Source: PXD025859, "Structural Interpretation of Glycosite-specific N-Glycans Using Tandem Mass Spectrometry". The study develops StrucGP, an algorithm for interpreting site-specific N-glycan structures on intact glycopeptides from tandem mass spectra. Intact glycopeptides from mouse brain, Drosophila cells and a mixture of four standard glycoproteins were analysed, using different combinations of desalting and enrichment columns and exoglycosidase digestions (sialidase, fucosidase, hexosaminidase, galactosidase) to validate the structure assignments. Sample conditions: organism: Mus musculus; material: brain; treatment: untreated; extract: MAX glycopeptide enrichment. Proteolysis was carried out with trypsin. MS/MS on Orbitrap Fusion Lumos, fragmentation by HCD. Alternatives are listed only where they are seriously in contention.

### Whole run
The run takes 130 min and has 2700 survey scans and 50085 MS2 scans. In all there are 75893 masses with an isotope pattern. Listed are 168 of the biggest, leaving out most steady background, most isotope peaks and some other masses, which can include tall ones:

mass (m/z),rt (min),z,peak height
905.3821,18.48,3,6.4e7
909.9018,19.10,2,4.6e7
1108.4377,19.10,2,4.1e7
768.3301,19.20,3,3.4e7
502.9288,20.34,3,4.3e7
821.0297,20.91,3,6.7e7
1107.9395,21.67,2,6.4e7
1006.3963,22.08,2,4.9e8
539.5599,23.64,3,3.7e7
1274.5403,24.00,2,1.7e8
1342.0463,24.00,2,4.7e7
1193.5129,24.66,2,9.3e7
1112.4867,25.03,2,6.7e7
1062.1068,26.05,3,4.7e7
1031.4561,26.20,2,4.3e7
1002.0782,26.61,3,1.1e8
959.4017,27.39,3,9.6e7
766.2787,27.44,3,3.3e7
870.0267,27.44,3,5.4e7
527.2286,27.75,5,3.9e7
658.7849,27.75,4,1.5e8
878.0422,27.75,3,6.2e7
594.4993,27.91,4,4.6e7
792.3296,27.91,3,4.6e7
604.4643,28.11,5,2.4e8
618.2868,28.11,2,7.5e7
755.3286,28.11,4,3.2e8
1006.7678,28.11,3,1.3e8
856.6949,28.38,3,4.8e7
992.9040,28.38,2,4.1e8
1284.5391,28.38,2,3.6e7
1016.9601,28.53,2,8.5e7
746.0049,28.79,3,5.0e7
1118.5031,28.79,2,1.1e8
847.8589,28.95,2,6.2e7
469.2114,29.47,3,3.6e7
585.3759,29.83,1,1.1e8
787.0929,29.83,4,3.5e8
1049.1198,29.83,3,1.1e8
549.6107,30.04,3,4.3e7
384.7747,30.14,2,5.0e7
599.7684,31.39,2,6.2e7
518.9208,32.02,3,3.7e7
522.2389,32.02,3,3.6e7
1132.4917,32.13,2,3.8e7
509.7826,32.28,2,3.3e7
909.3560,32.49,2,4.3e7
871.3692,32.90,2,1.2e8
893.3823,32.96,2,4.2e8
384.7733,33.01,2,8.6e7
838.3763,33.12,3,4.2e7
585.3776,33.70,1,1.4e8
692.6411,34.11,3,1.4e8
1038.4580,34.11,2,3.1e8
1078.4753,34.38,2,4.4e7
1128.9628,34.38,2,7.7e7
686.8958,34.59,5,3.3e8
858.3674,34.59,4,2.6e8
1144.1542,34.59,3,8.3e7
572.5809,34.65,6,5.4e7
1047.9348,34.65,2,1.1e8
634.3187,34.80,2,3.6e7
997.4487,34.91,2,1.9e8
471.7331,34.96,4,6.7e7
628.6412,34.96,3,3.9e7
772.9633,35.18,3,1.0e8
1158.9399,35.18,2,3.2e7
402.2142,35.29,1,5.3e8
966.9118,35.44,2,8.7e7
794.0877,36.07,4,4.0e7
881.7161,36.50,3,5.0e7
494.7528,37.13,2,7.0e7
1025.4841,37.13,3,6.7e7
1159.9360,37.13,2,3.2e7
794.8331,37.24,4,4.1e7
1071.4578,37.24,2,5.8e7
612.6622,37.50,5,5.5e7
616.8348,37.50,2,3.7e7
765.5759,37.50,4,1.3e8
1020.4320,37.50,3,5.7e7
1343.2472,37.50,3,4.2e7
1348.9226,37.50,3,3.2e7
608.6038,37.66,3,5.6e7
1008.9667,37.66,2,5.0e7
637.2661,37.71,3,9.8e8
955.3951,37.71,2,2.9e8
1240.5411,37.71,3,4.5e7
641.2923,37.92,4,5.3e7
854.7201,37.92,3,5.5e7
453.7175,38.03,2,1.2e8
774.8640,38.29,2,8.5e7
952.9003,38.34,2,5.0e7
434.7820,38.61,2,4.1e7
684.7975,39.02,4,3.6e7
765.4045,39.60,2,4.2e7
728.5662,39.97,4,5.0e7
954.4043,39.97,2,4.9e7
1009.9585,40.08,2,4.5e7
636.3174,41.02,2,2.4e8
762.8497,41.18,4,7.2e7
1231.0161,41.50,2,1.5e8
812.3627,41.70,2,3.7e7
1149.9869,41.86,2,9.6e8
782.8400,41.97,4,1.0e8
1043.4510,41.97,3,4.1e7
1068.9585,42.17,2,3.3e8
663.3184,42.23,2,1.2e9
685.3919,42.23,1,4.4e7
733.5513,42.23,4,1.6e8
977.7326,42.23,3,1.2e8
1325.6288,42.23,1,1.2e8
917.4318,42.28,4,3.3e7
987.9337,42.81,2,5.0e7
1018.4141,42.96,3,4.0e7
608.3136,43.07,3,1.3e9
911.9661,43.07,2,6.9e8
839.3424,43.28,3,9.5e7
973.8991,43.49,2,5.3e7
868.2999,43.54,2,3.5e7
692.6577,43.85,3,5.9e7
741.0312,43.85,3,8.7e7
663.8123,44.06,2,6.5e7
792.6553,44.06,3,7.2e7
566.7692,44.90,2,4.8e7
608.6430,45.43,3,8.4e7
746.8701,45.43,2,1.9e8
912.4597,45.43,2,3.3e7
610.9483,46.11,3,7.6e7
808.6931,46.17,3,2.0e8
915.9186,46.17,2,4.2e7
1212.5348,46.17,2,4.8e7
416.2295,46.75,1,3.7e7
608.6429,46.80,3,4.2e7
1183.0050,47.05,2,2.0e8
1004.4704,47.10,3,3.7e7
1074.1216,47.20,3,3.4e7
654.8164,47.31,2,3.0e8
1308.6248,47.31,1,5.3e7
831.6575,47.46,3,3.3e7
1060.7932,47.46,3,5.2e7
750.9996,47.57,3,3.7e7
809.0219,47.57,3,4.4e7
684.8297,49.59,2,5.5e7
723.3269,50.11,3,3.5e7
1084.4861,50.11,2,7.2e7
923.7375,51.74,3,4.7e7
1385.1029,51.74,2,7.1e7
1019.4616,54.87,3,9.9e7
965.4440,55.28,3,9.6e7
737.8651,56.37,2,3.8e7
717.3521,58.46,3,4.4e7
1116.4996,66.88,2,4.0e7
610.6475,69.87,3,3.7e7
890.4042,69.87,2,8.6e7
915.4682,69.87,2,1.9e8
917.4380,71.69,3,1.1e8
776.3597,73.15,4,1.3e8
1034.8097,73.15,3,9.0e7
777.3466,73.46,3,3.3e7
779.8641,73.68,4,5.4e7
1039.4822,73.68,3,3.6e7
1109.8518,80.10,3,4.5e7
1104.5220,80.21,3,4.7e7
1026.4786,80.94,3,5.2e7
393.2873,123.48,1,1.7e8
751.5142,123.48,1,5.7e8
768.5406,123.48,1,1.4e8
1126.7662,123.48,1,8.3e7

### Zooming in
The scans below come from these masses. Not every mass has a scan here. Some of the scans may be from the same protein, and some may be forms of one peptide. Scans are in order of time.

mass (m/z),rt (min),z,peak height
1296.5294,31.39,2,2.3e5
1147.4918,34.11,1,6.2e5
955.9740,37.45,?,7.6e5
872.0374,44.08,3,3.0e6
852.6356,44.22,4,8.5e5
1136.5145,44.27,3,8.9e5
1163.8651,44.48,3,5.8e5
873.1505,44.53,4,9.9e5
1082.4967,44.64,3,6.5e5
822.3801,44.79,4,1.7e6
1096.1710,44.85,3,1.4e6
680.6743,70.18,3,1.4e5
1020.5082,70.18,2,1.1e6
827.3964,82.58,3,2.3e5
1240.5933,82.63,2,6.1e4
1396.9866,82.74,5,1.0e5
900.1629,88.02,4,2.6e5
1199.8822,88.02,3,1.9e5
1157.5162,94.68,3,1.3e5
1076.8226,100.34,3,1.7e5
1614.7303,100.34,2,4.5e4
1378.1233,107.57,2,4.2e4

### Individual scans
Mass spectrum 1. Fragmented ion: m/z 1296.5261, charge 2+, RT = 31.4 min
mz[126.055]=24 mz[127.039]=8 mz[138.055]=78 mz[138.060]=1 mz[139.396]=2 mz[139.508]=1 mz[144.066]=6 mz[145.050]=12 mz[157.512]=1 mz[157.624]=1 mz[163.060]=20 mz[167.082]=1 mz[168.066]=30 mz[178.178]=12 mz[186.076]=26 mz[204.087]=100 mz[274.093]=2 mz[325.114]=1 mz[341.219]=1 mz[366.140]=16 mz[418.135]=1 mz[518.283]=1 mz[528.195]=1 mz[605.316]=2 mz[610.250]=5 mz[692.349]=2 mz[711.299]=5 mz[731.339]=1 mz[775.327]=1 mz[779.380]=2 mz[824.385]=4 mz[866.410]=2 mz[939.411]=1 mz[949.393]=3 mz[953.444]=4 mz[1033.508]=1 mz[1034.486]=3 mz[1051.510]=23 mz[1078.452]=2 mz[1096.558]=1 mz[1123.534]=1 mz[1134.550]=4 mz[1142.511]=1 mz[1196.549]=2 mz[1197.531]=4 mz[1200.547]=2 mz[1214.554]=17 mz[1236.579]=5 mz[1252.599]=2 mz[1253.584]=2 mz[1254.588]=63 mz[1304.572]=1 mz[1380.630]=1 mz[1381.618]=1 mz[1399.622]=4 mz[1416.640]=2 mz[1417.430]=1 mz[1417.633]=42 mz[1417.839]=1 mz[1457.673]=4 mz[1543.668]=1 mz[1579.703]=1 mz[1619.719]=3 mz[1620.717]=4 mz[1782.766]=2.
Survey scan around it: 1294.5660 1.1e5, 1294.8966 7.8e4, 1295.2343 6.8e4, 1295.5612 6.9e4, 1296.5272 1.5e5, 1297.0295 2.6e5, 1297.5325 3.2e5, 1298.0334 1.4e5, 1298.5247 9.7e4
Proposed peptide: LNITC(cam)ESSK, glycosylated (about 1541 Da of glycan, composition uncertain) (good, 90%)
From: Anoctamin-6 (Ano6, Q6P9J9)
Peak labels: {"HexNAc fragment": 138.055, "HexNAc fragment": 144.066, "HexNAc-2H2O": 168.066, "HexNAc-H2O": 186.076, "HexNAc": 204.087, "b3": 341.219, "HexHexNAc": 366.140, "Hex2HexNAc": 528.195, "y5": 610.250, "y6": 711.299, "b6": 731.339, "y7": 824.385, "Y0": 1051.510, "Y1": 1254.588, "Y2": 1457.673, "Y3": 1619.719, "Y3 M+1": 1620.717}

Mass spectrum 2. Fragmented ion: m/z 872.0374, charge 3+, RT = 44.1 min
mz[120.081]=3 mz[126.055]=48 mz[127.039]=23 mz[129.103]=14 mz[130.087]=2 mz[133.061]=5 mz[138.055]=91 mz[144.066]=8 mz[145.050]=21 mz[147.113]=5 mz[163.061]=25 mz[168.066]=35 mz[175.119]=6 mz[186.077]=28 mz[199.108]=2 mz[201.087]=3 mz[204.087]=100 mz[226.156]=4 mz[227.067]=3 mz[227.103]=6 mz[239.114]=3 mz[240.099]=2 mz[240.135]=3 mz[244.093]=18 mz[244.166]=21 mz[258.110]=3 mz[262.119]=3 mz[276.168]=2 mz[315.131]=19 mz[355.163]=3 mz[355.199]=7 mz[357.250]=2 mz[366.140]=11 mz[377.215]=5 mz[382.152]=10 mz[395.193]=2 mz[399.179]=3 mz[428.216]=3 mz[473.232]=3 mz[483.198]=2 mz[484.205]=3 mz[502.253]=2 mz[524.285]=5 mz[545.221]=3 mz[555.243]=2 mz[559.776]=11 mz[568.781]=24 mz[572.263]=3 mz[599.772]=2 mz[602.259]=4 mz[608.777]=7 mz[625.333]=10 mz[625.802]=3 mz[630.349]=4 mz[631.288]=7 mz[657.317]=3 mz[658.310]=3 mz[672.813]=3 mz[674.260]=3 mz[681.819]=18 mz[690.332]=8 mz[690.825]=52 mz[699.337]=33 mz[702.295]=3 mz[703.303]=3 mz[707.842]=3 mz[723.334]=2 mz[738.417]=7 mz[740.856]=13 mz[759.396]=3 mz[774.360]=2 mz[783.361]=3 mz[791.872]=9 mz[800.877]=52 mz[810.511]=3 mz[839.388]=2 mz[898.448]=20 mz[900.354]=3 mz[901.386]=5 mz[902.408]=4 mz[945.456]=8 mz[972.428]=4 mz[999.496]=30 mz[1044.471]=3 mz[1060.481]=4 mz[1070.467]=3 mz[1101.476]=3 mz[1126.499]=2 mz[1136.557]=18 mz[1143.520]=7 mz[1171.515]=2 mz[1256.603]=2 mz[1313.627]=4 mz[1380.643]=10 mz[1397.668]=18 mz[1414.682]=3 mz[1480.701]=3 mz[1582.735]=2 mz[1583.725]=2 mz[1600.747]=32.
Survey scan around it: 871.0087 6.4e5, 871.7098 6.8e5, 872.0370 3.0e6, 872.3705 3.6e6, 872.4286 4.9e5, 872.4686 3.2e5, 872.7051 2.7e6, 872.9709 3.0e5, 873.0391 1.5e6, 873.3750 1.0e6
Proposed peptide: FN(HexNAc2Hex5)HTC(cam)LTFTTR (good, 90%)
From: Protein phosphatase 1 regulatory subunit 29 (Elfn2, Q68FM6)
Peak labels: {"immonium F": 120.081, "HexNAc fragment": 138.055, "HexNAc fragment": 144.066, "HexNAc-2H2O": 168.066, "y1": 175.119, "HexNAc-H2O": 186.077, "HexNAc": 204.087, "internal HT": 239.114, "b2": 262.119, "y2": 276.168, "HexHexNAc": 366.140, "y3": 377.215, "b3-NH3": 382.152, "b3": 399.179, "b4-NH3": 483.198, "y4": 524.285, "y9-H2O++": 559.776, "y9++": 568.781, "y5": 625.333, "y10++": 625.802, "Y0++": 699.337, "y6": 738.417, "Y1++": 800.877, "y7": 898.448, "y8": 999.496, "y9": 1136.557, "Y0": 1397.668, "Y1": 1600.747}

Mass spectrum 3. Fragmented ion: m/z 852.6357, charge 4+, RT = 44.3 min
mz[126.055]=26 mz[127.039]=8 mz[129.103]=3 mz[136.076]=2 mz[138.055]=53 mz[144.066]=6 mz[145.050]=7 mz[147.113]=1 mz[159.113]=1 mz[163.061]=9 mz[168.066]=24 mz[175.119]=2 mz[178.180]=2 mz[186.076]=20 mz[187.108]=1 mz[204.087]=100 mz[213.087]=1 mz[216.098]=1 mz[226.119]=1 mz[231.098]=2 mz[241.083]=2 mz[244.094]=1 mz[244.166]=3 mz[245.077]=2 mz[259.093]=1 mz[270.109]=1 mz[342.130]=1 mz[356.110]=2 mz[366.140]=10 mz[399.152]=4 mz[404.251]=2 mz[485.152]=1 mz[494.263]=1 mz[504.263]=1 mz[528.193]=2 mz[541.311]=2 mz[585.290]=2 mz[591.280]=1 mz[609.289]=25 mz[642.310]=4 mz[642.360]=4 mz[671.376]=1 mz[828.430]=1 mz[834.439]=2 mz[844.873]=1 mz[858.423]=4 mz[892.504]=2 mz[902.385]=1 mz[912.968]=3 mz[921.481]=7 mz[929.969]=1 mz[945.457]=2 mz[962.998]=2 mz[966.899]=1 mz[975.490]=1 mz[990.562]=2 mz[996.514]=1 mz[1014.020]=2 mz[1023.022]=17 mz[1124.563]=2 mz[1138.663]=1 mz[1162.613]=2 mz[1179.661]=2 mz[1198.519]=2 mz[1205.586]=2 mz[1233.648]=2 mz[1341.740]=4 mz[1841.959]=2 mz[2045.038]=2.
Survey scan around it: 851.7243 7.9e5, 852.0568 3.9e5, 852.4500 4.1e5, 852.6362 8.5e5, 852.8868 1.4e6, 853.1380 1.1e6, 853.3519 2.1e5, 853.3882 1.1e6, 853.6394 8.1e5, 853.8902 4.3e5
Proposed peptide: SVAQNYSSITHLHSIGK plus an N-glycan near 1566 Da; its composition is open (good, 90%)
From: Carboxypeptidase M (Cpm, Q80V42)
Peak labels: {"y1-H2O": 129.103, "immonium Y": 136.076, "HexNAc fragment": 138.055, "HexNAc fragment": 144.066, "y1": 147.113, "y3++": 159.113, "HexNAc-2H2O": 168.066, "HexNAc-H2O": 186.076, "b2": 187.108, "HexNAc": 204.087, "HexHexNAc": 366.140, "y4": 404.251, "Hex2HexNAc": 528.193, "y5": 541.311, "y15++": 828.430, "y8": 892.504, "Y0++": 921.481, "Y1++": 1023.022, "Y2++": 1124.563, "y11": 1179.661, "Y3++": 1205.586, "Y0": 1841.959, "Y1": 2045.038}

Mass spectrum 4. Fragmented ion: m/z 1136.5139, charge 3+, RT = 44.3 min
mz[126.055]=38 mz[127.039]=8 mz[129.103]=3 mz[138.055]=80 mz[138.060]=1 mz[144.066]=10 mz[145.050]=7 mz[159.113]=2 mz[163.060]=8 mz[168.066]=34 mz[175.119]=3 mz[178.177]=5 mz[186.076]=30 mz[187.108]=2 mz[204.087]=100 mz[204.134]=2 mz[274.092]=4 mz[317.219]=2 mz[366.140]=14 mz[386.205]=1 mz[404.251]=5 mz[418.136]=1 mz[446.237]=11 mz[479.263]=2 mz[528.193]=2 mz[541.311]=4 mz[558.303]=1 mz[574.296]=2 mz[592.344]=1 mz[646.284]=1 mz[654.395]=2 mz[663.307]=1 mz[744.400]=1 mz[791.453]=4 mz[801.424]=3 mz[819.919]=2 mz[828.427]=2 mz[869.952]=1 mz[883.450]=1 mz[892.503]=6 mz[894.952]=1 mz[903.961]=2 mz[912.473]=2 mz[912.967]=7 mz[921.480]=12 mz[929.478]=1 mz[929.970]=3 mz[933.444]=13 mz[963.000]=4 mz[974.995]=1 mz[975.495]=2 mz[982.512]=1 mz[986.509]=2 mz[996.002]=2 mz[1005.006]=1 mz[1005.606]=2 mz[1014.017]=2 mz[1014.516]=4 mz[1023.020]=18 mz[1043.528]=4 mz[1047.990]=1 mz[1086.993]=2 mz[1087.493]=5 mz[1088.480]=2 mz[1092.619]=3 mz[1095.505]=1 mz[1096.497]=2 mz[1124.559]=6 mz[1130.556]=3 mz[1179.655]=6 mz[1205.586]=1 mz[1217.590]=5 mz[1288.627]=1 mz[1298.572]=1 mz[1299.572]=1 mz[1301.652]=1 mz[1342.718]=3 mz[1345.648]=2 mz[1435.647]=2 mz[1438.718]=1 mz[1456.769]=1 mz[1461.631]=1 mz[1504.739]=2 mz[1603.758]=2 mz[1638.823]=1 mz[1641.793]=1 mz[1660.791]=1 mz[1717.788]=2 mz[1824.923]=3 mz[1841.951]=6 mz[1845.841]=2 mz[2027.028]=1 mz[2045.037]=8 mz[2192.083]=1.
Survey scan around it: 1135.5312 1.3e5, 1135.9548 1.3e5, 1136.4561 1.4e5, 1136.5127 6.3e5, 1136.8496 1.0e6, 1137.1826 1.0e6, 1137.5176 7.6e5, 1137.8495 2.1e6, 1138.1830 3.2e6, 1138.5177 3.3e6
Proposed peptide: SVAQNYSSITHLHSIGK, glycosylated (about 1566 Da of glycan, composition uncertain) (good, 90%)
From: Carboxypeptidase M (Cpm, Q80V42)
Peak labels: {"y1-H2O": 129.103, "HexNAc fragment": 138.055, "HexNAc fragment": 144.066, "y3++": 159.113, "HexNAc-2H2O": 168.066, "HexNAc-H2O": 186.076, "b2": 187.108, "HexNAc": 204.087, "y2": 204.134, "y3": 317.219, "HexHexNAc": 366.140, "b4": 386.205, "y4": 404.251, "Hex2HexNAc": 528.193, "y5": 541.311, "b6-NH3": 646.284, "y6": 654.395, "b6": 663.307, "y7": 791.453, "b15++": 819.919, "y15++": 828.427, "y8": 892.503, "Y0++": 921.480, "Y1++": 1023.020, "y10": 1092.619, "Y2++": 1124.559, "y11": 1179.655, "Y3++": 1205.586, "b12": 1301.652, "y12": 1342.718, "b13": 1438.718, "y13": 1456.769, "b15": 1638.823, "Y0": 1841.951, "Y1": 2045.037}

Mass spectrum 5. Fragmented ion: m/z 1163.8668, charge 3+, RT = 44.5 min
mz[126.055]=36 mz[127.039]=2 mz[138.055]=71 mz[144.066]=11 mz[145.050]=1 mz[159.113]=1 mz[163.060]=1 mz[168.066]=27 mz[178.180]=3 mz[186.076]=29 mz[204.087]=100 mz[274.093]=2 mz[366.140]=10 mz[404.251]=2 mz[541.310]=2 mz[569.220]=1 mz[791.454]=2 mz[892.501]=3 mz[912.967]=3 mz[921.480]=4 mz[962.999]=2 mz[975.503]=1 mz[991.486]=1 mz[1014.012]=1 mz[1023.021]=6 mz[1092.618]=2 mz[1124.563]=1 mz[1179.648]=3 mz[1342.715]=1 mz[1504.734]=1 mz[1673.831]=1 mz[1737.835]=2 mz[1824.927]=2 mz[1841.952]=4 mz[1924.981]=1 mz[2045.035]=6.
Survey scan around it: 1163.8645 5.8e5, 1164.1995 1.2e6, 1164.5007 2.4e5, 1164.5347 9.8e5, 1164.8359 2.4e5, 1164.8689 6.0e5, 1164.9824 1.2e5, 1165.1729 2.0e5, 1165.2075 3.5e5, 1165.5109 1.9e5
Proposed peptide: SVAQNYSSITHLHSIGK with an N-glycan of about 1648 Da, composition not settled (good, 90%)
From: Carboxypeptidase M (Cpm, Q80V42)
Peak labels: {"HexNAc fragment": 138.055, "HexNAc fragment": 144.066, "y3++": 159.113, "HexNAc-2H2O": 168.066, "HexNAc-H2O": 186.076, "HexNAc": 204.087, "HexHexNAc": 366.140, "y4": 404.251, "y5": 541.310, "y7": 791.454, "y8": 892.501, "Y0++": 921.480, "Y1++": 1023.021, "y10": 1092.618, "Y2++": 1124.563, "y11": 1179.648, "y12": 1342.715, "Y0": 1841.952, "Y1": 2045.035}

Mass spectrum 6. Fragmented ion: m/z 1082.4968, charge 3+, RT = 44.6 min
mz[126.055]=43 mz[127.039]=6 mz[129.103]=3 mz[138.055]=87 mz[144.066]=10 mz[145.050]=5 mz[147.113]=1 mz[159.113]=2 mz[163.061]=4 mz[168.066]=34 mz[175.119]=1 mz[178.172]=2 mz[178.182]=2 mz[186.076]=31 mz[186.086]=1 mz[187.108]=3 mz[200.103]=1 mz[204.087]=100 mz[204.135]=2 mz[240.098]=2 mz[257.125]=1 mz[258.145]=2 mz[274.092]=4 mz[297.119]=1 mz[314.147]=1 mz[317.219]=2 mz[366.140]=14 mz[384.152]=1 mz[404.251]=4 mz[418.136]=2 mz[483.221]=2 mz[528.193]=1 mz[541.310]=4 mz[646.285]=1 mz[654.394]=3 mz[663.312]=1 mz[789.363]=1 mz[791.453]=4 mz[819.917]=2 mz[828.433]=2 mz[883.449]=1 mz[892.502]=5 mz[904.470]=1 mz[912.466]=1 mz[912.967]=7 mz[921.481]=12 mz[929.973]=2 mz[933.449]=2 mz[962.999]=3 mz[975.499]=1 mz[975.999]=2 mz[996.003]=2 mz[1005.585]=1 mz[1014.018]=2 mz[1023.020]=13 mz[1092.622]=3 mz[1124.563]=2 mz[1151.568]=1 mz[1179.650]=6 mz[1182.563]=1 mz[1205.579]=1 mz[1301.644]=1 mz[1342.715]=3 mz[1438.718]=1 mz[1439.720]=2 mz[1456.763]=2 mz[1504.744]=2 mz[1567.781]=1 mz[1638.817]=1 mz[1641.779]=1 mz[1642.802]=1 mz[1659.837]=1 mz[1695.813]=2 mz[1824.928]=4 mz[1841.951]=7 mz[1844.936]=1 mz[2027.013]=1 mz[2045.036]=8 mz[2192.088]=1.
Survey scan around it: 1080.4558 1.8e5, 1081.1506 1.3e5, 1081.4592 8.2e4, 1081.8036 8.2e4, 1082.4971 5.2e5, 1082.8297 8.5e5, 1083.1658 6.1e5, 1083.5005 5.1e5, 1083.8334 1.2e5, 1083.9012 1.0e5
Proposed peptide: SVAQNYSSITHLHSIGK carrying about 1404 Da of N-glycan of unsettled composition (good, 90%)
From: Carboxypeptidase M (Cpm, Q80V42)
Peak labels: {"y1-H2O": 129.103, "HexNAc fragment": 138.055, "HexNAc fragment": 144.066, "y1": 147.113, "y3++": 159.113, "HexNAc-2H2O": 168.066, "HexNAc-H2O": 186.076, "b2": 187.108, "internal AQ": 200.103, "HexNAc": 204.087, "y2": 204.135, "b3": 258.145, "internal AQN": 314.147, "y3": 317.219, "HexHexNAc": 366.140, "y4": 404.251, "b5-NH3": 483.221, "Hex2HexNAc": 528.193, "y5": 541.310, "b6-NH3": 646.285, "y6": 654.394, "b6": 663.312, "y7": 791.453, "b15++": 819.917, "y15++": 828.433, "y8": 892.502, "Y0++": 921.481, "y9": 1005.585, "Y1++": 1023.020, "y10": 1092.622, "Y2++": 1124.563, "y11": 1179.650, "Y3++": 1205.579, "b12": 1301.644, "y12": 1342.715, "b13": 1438.718, "y13-NH3": 1439.720, "y13": 1456.763, "y14-NH3": 1567.781, "b15": 1638.817, "Y0": 1841.951, "Y1": 2045.036}

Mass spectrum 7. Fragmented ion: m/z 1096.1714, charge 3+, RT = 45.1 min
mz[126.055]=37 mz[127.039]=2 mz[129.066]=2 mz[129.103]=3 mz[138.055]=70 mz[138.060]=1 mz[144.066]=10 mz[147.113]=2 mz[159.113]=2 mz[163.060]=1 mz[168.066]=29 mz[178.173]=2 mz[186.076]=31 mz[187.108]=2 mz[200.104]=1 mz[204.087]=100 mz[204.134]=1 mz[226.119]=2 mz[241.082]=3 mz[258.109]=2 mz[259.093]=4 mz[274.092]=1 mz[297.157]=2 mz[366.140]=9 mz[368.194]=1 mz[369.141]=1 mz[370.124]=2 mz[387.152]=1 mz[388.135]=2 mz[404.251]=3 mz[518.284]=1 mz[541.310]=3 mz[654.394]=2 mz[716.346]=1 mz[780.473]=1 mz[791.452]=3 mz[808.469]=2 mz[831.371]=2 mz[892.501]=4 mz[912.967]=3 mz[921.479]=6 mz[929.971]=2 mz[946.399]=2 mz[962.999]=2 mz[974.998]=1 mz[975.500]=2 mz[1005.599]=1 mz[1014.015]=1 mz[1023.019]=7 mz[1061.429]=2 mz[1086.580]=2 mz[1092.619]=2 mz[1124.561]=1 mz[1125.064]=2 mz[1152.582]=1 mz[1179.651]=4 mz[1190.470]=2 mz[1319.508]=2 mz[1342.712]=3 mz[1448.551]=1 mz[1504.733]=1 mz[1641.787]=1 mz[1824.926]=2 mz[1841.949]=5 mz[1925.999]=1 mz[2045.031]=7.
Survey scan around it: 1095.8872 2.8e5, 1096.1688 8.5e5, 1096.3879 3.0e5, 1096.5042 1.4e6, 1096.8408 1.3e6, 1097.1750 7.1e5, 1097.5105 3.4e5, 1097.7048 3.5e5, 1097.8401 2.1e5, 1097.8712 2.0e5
Proposed peptide: SVAQNYSSITHLHSIGK carrying about 1445 Da of N-glycan of unsettled composition (good, 90%)
From: Carboxypeptidase M (Cpm, Q80V42)
Peak labels: {"y1-H2O": 129.103, "HexNAc fragment": 138.055, "HexNAc fragment": 144.066, "y1": 147.113, "y3++": 159.113, "HexNAc-2H2O": 168.066, "HexNAc-H2O": 186.076, "b2": 187.108, "internal AQ": 200.104, "HexNAc": 204.087, "y2": 204.134, "HexHexNAc": 366.140, "b4-H2O": 368.194, "y4": 404.251, "y5": 541.310, "y6": 654.394, "y7": 791.452, "y8": 892.501, "Y0++": 921.479, "Y1++": 1023.019, "y10": 1092.619, "Y2++": 1124.561, "Y2++ M+1": 1125.064, "y11": 1179.651, "y12": 1342.712, "Y0": 1841.949, "Y1": 2045.031}

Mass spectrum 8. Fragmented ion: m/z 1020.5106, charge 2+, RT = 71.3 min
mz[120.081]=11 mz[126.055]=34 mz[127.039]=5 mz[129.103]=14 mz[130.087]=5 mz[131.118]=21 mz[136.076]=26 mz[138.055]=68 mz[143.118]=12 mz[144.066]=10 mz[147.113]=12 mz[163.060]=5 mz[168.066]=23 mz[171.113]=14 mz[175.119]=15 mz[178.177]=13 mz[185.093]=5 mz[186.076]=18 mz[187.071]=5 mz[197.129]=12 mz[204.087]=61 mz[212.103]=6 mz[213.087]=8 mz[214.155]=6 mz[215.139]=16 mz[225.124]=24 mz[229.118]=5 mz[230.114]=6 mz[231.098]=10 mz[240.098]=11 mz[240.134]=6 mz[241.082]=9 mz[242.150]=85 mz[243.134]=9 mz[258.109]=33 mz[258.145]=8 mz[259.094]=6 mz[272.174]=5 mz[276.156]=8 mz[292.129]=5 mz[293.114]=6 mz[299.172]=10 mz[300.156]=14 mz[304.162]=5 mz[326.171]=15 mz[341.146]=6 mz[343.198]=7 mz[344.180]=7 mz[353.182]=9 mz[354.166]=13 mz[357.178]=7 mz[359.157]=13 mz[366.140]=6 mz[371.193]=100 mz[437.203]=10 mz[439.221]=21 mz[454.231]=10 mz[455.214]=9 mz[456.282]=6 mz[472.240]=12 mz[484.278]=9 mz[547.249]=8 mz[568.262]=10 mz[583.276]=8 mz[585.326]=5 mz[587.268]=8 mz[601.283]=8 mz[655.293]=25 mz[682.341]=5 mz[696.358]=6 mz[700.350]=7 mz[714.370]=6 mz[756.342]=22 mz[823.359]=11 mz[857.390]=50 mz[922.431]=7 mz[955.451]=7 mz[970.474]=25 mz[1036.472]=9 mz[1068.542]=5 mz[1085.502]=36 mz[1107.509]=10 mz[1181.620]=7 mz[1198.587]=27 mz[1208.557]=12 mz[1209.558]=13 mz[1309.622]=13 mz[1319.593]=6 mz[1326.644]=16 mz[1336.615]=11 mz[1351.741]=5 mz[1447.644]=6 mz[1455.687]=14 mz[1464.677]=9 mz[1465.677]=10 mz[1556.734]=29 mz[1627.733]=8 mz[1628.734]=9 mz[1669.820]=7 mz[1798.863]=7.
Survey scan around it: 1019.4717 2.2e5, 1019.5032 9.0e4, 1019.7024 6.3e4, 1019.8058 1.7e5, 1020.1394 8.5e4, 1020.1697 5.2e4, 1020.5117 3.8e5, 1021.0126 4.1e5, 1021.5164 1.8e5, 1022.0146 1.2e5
Proposed peptide: IQEITEQLDITTSEYEK (firm, 99%)
From: 60 kDa heat shock protein, mitochondrial (Hspd1, P63038)
Peak labels: {"y1-H2O": 129.103, "y1-NH3": 130.087, "immonium Y": 136.076, "y1": 147.113, "internal IT-H2O": 197.129, "internal TE-H2O": 213.087, "a2": 214.155, "internal IT": 215.139, "b2-NH3": 225.124, "internal LD": 229.118, "internal QE-CO": 230.114, "internal TE": 231.098, "internal QE-H2O": 240.098, "b2": 242.150, "internal EI": 243.134, "internal QE": 258.109, "y2-H2O": 258.145, "y2": 276.156, "internal EY": 293.114, "internal EIT-H2O": 326.171, "internal TEQ-H2O": 341.146, "a3": 343.198, "internal EIT": 344.180, "b3-H2O": 353.182, "b3-NH3": 354.166, "internal QLD": 357.178, "internal TEQ": 359.157, "b3": 371.193, "y3": 439.221, "a4": 456.282, "internal QEIT": 472.240, "b4": 484.278, "y4": 568.262, "b5": 585.326, "y5": 655.293, "b6-H2O": 696.358, "b6": 714.370, "y6": 756.342, "y7": 857.390, "y16-NH3++": 955.451, "y8": 970.474, "y9": 1085.502, "y10": 1198.587, "y11-NH3": 1309.622, "y11": 1326.644, "y12": 1455.687, "y13": 1556.734, "y14": 1669.820, "y15": 1798.863}

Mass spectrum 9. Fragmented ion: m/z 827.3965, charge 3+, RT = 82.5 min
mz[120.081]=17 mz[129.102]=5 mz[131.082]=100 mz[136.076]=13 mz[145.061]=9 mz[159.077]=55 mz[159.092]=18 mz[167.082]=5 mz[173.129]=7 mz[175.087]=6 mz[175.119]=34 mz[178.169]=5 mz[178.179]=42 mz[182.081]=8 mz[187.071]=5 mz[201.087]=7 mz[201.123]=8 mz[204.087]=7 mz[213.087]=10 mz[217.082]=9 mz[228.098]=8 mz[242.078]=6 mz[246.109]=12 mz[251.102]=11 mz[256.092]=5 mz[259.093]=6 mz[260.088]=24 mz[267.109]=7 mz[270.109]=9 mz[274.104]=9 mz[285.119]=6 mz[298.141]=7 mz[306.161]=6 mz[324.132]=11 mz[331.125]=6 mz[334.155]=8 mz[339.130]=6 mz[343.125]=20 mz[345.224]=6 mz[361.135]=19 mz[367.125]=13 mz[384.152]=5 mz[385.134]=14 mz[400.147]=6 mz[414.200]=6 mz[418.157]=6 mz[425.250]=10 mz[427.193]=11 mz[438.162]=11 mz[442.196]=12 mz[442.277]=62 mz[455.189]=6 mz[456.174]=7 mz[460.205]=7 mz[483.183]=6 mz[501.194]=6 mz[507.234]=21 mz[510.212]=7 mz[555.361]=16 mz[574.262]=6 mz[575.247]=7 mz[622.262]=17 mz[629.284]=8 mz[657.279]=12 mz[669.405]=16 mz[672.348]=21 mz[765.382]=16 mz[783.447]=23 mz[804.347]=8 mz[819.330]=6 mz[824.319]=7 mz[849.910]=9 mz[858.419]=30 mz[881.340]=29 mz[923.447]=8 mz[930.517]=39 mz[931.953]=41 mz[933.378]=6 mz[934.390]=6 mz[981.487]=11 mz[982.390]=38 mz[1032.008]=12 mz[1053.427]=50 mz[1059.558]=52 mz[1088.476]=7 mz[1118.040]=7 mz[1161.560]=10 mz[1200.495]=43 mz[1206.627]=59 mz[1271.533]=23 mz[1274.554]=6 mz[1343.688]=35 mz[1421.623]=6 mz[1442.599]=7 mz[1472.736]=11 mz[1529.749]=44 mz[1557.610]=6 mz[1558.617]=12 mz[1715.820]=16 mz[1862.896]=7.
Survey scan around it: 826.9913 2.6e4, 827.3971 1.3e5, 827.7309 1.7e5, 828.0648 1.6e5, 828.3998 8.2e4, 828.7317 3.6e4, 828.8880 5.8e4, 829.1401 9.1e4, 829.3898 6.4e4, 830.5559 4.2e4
Proposed peptide: SASGDTVFWGEHFEFNNLPAVR (firm, 99%)
From: Ras/Rap GTPase-activating protein SynGAP (Syngap1, F6SEU4)
Peak labels: {"immonium F": 120.081, "a2": 131.082, "internal SG": 145.061, "b2": 159.077, "immonium W": 159.092, "internal TV-CO": 173.129, "y1": 175.119, "internal GE": 187.071, "internal TV": 201.123, "internal DT": 217.082, "b3-H2O": 228.098, "internal SGD-H2O": 242.078, "b3": 246.109, "internal GDT-H2O": 256.092, "internal SGD": 260.088, "internal EH": 267.109, "internal GDT": 274.104, "b4-H2O": 285.119, "internal FW-CO": 306.161, "internal GEH": 324.132, "internal ASGD": 331.125, "internal FW": 334.155, "y3": 345.224, "internal SGDT": 361.135, "b5-H2O": 400.147, "b5": 418.157, "y4-NH3": 425.250, "y4": 442.277, "b6-H2O": 501.194, "internal WGEH": 510.212, "y5": 555.361, "y6": 669.405, "y11++": 672.348, "y13++": 765.382, "y7": 783.447, "y14-NH3++": 849.910, "y14++": 858.419, "y15-NH3++": 923.447, "y8": 930.517, "y15++": 931.953, "y16++": 981.487, "y17++": 1032.008, "y9": 1059.558, "y19++": 1118.040, "y20++": 1161.560, "y10": 1206.627, "b12": 1274.554, "y11": 1343.688, "b13": 1421.623, "y12": 1472.736, "y13": 1529.749, "y14": 1715.820, "y15": 1862.896}

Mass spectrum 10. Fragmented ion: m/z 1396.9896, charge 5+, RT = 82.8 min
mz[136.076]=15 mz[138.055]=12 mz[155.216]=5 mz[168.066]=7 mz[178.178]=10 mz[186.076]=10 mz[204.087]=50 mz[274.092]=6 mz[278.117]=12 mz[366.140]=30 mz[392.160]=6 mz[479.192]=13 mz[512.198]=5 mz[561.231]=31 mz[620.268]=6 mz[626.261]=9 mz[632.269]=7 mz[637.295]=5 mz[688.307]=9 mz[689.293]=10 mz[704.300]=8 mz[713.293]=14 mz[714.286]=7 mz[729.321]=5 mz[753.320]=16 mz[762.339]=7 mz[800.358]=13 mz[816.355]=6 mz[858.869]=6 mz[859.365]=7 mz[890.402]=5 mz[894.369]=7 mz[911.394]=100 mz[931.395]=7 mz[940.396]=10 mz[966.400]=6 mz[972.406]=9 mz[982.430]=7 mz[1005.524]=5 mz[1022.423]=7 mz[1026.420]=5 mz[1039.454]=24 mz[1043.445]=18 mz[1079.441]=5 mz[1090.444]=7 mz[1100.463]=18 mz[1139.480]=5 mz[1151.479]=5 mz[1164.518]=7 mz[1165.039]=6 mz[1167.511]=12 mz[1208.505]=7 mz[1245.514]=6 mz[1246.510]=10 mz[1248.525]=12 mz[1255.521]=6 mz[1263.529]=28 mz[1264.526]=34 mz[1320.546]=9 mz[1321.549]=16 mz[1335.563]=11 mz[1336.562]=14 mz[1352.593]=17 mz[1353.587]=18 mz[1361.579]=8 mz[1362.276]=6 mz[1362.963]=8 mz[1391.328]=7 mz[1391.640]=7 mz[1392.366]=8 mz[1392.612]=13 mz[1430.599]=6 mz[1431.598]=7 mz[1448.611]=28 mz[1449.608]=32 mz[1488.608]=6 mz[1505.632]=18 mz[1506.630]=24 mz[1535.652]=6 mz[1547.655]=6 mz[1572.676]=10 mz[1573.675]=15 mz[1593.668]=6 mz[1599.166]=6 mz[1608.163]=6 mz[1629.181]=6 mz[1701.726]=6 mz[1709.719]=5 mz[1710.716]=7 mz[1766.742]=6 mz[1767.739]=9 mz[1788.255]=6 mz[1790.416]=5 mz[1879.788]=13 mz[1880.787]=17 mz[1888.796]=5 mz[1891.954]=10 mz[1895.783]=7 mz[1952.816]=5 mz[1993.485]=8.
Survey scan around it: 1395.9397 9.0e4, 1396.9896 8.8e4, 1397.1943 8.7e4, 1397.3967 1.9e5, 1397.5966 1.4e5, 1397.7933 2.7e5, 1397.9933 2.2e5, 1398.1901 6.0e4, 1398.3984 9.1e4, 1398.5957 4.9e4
Proposed peptide: no peptide assigned

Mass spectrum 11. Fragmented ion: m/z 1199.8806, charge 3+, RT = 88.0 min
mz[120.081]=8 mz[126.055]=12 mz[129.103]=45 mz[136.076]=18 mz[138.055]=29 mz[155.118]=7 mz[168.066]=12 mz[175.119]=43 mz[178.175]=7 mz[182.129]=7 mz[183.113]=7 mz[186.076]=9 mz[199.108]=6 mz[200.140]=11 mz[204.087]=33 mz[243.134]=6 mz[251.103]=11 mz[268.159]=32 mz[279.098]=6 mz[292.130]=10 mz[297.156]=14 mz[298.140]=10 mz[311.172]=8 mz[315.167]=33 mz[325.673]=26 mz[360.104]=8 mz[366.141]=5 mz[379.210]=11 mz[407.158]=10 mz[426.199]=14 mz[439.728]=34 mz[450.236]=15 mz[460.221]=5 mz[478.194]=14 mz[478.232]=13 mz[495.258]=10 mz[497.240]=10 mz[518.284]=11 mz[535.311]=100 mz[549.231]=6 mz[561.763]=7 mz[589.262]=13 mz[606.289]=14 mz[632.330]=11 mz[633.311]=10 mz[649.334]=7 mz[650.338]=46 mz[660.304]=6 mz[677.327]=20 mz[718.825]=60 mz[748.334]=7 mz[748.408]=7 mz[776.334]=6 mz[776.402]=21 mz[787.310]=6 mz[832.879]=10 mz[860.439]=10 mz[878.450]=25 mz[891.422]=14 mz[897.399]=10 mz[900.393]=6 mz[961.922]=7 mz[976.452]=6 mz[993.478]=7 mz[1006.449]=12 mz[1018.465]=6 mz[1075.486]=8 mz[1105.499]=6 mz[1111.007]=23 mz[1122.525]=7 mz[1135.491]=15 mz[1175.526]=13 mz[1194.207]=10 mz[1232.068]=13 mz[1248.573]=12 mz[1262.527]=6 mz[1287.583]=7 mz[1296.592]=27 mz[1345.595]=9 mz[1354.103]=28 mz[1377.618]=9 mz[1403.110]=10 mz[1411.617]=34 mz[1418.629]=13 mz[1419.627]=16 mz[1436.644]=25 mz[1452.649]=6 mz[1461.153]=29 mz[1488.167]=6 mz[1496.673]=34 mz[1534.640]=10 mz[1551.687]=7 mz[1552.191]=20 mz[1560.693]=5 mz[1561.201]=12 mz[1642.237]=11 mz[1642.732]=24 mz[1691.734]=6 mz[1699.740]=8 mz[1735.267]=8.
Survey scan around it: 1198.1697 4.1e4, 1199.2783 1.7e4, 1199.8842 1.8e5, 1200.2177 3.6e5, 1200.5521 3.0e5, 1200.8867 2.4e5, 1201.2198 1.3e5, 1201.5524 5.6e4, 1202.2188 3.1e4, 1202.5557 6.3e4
Proposed peptide: KADYQAVDDEIEANIEEIDANEEDIDDGFRR (firm, 99%)
From: Calpain-2 catalytic subunit (Capn2, O08529)
Peak labels: {"immonium F": 120.081, "immonium Y": 136.076, "y1": 175.119, "b2-H2O": 182.129, "b2-NH3": 183.113, "b2": 200.140, "internal EI": 243.134, "internal DY-CO": 251.103, "y4++": 268.159, "internal DY": 279.098, "internal YQ": 292.130, "b3-H2O": 297.156, "b3-NH3": 298.140, "b3": 315.167, "y5++": 325.673, "internal DDE": 360.104, "internal DYQ": 407.158, "y7++": 439.728, "a4": 450.236, "b4-H2O": 460.221, "internal ADYQ": 478.194, "b4": 478.232, "y8++": 497.240, "y4-NH3": 518.284, "y4": 535.311, "y9++": 561.763, "b5-NH3": 589.262, "b5": 606.289, "y5-H2O": 632.330, "y5-NH3": 633.311, "a6": 649.334, "y5": 650.338, "b6-NH3": 660.304, "b6": 677.327, "y12++": 718.825, "y6-NH3": 748.334, "y13++": 776.334, "b7": 776.402, "y14++": 832.879, "y7-H2O": 860.439, "y7": 878.450, "b8": 891.422, "y15++": 897.399, "y16++": 961.922, "y8-NH3": 976.452, "y8": 993.478, "b9": 1006.449, "y17++": 1018.465, "y18++": 1075.486, "y9-NH3": 1105.499, "y19++": 1111.007, "y9": 1122.525, "b10": 1135.491, "y20++": 1175.526, "parent-NH3+++": 1194.207, "y21++": 1232.068, "b11": 1248.573, "y22-H2O++": 1287.583, "y22++": 1296.592, "y23-NH3++": 1345.595, "y23++": 1354.103, "b12": 1377.618, "y24-NH3++": 1403.110, "y24++": 1411.617, "y12-H2O": 1418.629, "y12-NH3": 1419.627, "y12": 1436.644, "y25-NH3++": 1452.649, "y25++": 1461.153, "y26-NH3++": 1488.167, "y26++": 1496.673, "y13-NH3": 1534.640, "y27-NH3++": 1552.191, "y28++": 1642.237, "y28++ M+1": 1642.732, "y29++": 1699.740, "y30++": 1735.267}

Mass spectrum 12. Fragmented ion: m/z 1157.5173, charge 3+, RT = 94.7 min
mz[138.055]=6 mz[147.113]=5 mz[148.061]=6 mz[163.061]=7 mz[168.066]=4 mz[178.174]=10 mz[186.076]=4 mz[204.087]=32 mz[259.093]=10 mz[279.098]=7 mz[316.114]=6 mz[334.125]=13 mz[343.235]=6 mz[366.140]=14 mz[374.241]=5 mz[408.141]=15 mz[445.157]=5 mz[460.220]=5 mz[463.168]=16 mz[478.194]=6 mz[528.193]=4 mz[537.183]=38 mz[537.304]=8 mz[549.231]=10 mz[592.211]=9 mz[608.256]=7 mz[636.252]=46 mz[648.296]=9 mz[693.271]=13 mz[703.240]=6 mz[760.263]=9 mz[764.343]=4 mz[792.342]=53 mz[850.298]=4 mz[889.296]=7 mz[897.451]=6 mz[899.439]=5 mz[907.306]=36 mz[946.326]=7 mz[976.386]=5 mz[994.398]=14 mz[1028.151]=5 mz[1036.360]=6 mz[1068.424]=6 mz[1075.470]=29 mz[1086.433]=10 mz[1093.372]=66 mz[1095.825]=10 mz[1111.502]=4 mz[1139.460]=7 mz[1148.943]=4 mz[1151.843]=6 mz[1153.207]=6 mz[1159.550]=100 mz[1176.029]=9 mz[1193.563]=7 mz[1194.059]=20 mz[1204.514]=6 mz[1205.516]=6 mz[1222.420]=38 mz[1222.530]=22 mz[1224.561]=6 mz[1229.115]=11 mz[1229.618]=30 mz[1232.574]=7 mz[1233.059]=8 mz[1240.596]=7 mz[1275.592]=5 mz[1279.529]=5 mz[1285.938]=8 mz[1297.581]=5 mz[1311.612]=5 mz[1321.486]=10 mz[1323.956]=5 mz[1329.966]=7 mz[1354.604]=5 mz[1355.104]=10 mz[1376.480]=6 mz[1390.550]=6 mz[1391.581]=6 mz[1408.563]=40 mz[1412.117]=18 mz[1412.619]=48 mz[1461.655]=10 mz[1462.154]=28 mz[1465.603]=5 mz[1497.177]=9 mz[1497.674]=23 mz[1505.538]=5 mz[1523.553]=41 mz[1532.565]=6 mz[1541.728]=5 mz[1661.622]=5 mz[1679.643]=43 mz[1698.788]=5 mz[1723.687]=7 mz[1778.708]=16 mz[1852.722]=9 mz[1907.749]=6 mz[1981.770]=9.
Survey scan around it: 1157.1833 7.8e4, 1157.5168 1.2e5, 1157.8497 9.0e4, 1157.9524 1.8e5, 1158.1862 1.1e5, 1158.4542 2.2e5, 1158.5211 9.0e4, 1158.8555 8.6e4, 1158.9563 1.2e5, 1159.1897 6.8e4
Proposed peptide: ADYQAVDDEIEANIEEIDAN(deam)EEDIDDGFRR (speculative, 30%); ADYQAVDDEIEAN(deam)IEEIDANEEDIDDGFRR (speculative, 20%); other (tentative, 50%)
Same sequence; the site is what is uncertain.
From: Calpain-2 catalytic subunit (Capn2, O08529), if the peptide is right
Peak labels for the leading candidate: {"b4": 478.194, "b5": 549.231, "b6": 648.296, "y19++": 1111.502, "parent-NH3+++": 1151.843, "y20++": 1176.029, "y21++": 1232.574, "y23++": 1354.604, "y23++ M+1": 1355.104, "y24++": 1412.117, "y24++ M+1": 1412.619, "y25++": 1461.655, "y25++ M+1": 1462.154, "y26++": 1497.177, "y26++ M+1": 1497.674}

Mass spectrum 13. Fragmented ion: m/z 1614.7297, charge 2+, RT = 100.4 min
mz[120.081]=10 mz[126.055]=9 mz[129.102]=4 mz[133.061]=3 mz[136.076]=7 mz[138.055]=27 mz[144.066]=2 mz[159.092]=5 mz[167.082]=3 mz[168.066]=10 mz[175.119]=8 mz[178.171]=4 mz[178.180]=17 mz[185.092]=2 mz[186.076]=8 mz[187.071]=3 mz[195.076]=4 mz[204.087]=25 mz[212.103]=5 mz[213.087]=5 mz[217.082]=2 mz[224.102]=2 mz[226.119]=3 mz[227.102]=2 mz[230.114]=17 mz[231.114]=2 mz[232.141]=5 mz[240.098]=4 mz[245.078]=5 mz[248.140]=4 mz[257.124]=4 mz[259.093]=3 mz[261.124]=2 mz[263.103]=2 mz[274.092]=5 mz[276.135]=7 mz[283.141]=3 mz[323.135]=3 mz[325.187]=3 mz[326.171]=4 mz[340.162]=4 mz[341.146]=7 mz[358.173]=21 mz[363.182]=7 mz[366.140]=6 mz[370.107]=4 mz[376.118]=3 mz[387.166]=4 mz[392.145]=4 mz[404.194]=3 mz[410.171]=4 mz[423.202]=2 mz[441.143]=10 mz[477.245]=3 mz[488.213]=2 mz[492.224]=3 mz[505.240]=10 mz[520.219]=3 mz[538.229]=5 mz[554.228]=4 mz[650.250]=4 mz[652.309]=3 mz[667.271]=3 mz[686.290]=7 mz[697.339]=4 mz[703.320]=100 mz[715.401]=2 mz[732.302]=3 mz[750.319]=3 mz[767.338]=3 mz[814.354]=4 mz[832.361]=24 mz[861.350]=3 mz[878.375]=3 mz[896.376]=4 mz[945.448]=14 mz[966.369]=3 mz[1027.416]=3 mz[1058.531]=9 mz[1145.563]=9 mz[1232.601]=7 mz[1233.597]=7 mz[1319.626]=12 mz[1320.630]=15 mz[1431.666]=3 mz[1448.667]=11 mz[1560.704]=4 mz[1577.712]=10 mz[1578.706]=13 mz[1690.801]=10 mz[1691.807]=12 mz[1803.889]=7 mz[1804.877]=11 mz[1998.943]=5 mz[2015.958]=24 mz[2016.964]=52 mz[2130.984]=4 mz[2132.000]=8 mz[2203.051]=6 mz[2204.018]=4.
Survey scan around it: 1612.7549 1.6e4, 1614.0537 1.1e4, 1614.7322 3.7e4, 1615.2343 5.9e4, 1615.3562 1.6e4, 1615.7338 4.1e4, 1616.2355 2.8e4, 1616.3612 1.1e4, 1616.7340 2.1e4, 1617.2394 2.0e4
Proposed peptide: TQQFFDEMADPDLLEESSSLLEPNEMGR (firm, 99%)
From: Isoform A1-I of V-type proton ATPase 116 kDa subunit a 1 (Atp6v0a1, Q9Z1G4-2) (or a close relative)
Peak labels: {"immonium F": 120.081, "y1": 175.119, "internal AD": 187.071, "b2-H2O": 212.103, "b2-NH3": 213.087, "internal ES": 217.082, "internal EP": 227.102, "b2": 230.114, "y2": 232.141, "internal DE": 245.078, "internal QF-CO": 248.140, "internal QQ": 257.124, "internal EE": 259.093, "internal FD": 263.103, "internal QF": 276.135, "internal PDL": 326.171, "b3-H2O": 340.162, "b3-NH3": 341.146, "b3": 358.173, "y3": 363.182, "internal DEM": 376.118, "internal FDE": 392.145, "internal QQF": 404.194, "internal FFD": 410.171, "internal QFF": 423.202, "a4": 477.245, "b4-NH3": 488.213, "y4": 492.224, "b4": 505.240, "internal QFFD": 538.229, "b5": 652.309, "y6-NH3": 686.290, "internal PDLLEE": 697.339, "y6": 703.320, "b6": 767.338, "y7-H2O": 814.354, "y7": 832.361, "b7-H2O": 878.375, "b7": 896.376, "y8": 945.448, "b8": 1027.416, "y9": 1058.531, "y10": 1145.563, "y11": 1232.601, "y11 M+1": 1233.597, "y12": 1319.626, "y12 M+1": 1320.630, "y13": 1448.667, "y14": 1577.712, "y14 M+1": 1578.706, "y15": 1690.801, "y15 M+1": 1691.807, "y16": 1803.889, "y18-NH3": 1998.943, "y18": 2015.958, "y18 M+1": 2016.964, "y19": 2130.984, "y19 M+1": 2132.000}

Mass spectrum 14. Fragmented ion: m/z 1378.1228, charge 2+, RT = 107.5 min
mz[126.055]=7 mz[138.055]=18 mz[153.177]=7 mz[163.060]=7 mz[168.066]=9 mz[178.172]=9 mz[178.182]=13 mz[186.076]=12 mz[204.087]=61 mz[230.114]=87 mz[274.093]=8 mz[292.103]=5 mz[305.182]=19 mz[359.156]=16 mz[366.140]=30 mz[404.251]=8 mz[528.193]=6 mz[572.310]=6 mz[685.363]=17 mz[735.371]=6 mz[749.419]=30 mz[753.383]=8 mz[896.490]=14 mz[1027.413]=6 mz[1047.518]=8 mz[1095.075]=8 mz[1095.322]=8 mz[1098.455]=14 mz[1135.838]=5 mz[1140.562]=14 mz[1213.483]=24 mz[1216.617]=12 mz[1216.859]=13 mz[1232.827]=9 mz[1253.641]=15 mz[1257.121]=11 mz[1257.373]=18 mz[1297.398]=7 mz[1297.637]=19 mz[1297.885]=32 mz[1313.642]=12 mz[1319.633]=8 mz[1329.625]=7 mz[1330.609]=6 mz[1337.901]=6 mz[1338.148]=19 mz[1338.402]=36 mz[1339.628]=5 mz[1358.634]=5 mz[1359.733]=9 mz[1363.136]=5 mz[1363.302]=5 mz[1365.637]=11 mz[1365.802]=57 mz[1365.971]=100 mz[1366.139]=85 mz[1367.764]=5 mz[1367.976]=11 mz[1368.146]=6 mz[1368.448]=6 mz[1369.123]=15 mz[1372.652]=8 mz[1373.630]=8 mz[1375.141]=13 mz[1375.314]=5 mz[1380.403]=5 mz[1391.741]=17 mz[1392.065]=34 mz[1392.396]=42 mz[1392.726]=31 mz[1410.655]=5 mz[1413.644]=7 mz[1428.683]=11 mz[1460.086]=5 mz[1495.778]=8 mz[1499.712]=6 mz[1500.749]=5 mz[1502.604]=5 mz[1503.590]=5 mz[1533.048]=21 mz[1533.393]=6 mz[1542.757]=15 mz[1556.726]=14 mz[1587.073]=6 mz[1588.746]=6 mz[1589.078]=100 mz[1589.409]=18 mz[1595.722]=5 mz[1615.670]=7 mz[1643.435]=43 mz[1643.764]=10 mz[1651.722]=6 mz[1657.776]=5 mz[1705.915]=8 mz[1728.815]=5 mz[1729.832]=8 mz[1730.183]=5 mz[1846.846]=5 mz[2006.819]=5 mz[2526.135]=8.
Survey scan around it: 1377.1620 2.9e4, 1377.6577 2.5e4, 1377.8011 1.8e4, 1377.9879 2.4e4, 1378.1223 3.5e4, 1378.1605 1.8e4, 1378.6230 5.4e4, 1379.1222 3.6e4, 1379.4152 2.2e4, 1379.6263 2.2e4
Against scan 13, this peptide measures about 473.21 Da lighter. Recurring here: that scan's b2 and b8. Shifted by that mass: that scan's y7 to 359.156 (y3 here), y18 to 1542.757 (y14 here), y19 to 1657.776 (y15 here).
Proposed peptide: TQQFFDEMADPDLLEESSSLLEPN (fair, 65%); other (speculative, 35%)
From: Isoform A1-I of V-type proton ATPase 116 kDa subunit a 1 (Atp6v0a1, Q9Z1G4-2) (or a close relative), if the peptide is right
Peak labels: {"b2": 230.114, "y3": 359.156, "b8": 1027.413, "b9": 1098.455, "b10": 1213.483, "y12-NH3": 1313.642, "parent-H2O++": 1369.123, "y13-NH3": 1428.683, "y14": 1542.757, "b14": 1651.722, "y15": 1657.776, "y16": 1728.815, "y16 M+1": 1729.832, "b22": 2526.135}

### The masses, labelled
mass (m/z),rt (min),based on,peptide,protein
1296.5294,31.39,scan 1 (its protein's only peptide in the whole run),"LNITC(cam)ESSK, glycosylated (about 1541 Da of glycan, composition uncertain)",Ano6 (rests on one peptide)
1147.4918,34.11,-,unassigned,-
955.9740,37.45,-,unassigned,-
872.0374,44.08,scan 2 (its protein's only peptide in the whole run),FN(HexNAc2Hex5)HTC(cam)LTFTTR,Elfn2 (rests on one peptide)
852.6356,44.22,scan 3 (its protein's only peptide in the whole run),"SVAQNYSSITHLHSIGK, glycosylated (about 1566 Da of glycan, composition uncertain)",Cpm (rests on one peptide)
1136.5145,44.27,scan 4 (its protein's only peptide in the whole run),SVAQNYSSITHLHSIGK carrying about 1566 Da of N-glycan of unsettled composition,Cpm (rests on one peptide)
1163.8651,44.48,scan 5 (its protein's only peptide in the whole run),"SVAQNYSSITHLHSIGK with an N-glycan of about 1648 Da, composition not settled",Cpm (rests on one peptide)
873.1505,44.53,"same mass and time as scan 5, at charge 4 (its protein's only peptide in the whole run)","SVAQNYSSITHLHSIGK, glycosylated (about 1648 Da of glycan, composition uncertain)",Cpm (rests on one peptide)
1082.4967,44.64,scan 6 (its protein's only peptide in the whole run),"SVAQNYSSITHLHSIGK with an N-glycan of about 1404 Da, composition not settled",Cpm (rests on one peptide)
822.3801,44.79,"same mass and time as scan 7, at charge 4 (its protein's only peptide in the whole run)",SVAQNYSSITHLHSIGK carrying about 1445 Da of N-glycan of unsettled composition,Cpm (rests on one peptide)
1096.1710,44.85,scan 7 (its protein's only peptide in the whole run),SVAQNYSSITHLHSIGK plus an N-glycan near 1445 Da; its composition is open,Cpm (rests on one peptide)
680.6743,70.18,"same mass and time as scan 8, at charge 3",IQEITEQLDITTSEYEK,Hspd1
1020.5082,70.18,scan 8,IQEITEQLDITTSEYEK,Hspd1
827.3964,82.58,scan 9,SASGDTVFWGEHFEFNNLPAVR,Syngap1
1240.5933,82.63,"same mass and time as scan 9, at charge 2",SASGDTVFWGEHFEFNNLPAVR,Syngap1
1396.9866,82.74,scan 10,unassigned,-
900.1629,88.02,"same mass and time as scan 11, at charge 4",KADYQAVDDEIEANIEEIDANEEDIDDGFRR,Capn2
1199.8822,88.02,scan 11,KADYQAVDDEIEANIEEIDANEEDIDDGFRR,Capn2
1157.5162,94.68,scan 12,ADYQAVDDEIEANIEEIDAN(deam)EEDIDDGFRR (only a guess),"Capn2, if the peptide is right"
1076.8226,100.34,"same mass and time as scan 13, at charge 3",TQQFFDEMADPDLLEESSSLLEPNEMGR,Atp6v0a1 (or a close relative)
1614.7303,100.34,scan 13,TQQFFDEMADPDLLEESSSLLEPNEMGR,Atp6v0a1 (or a close relative)
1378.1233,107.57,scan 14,TQQFFDEMADPDLLEESSSLLEPN (uncertain),"Atp6v0a1 (or a close relative), if the peptide is right"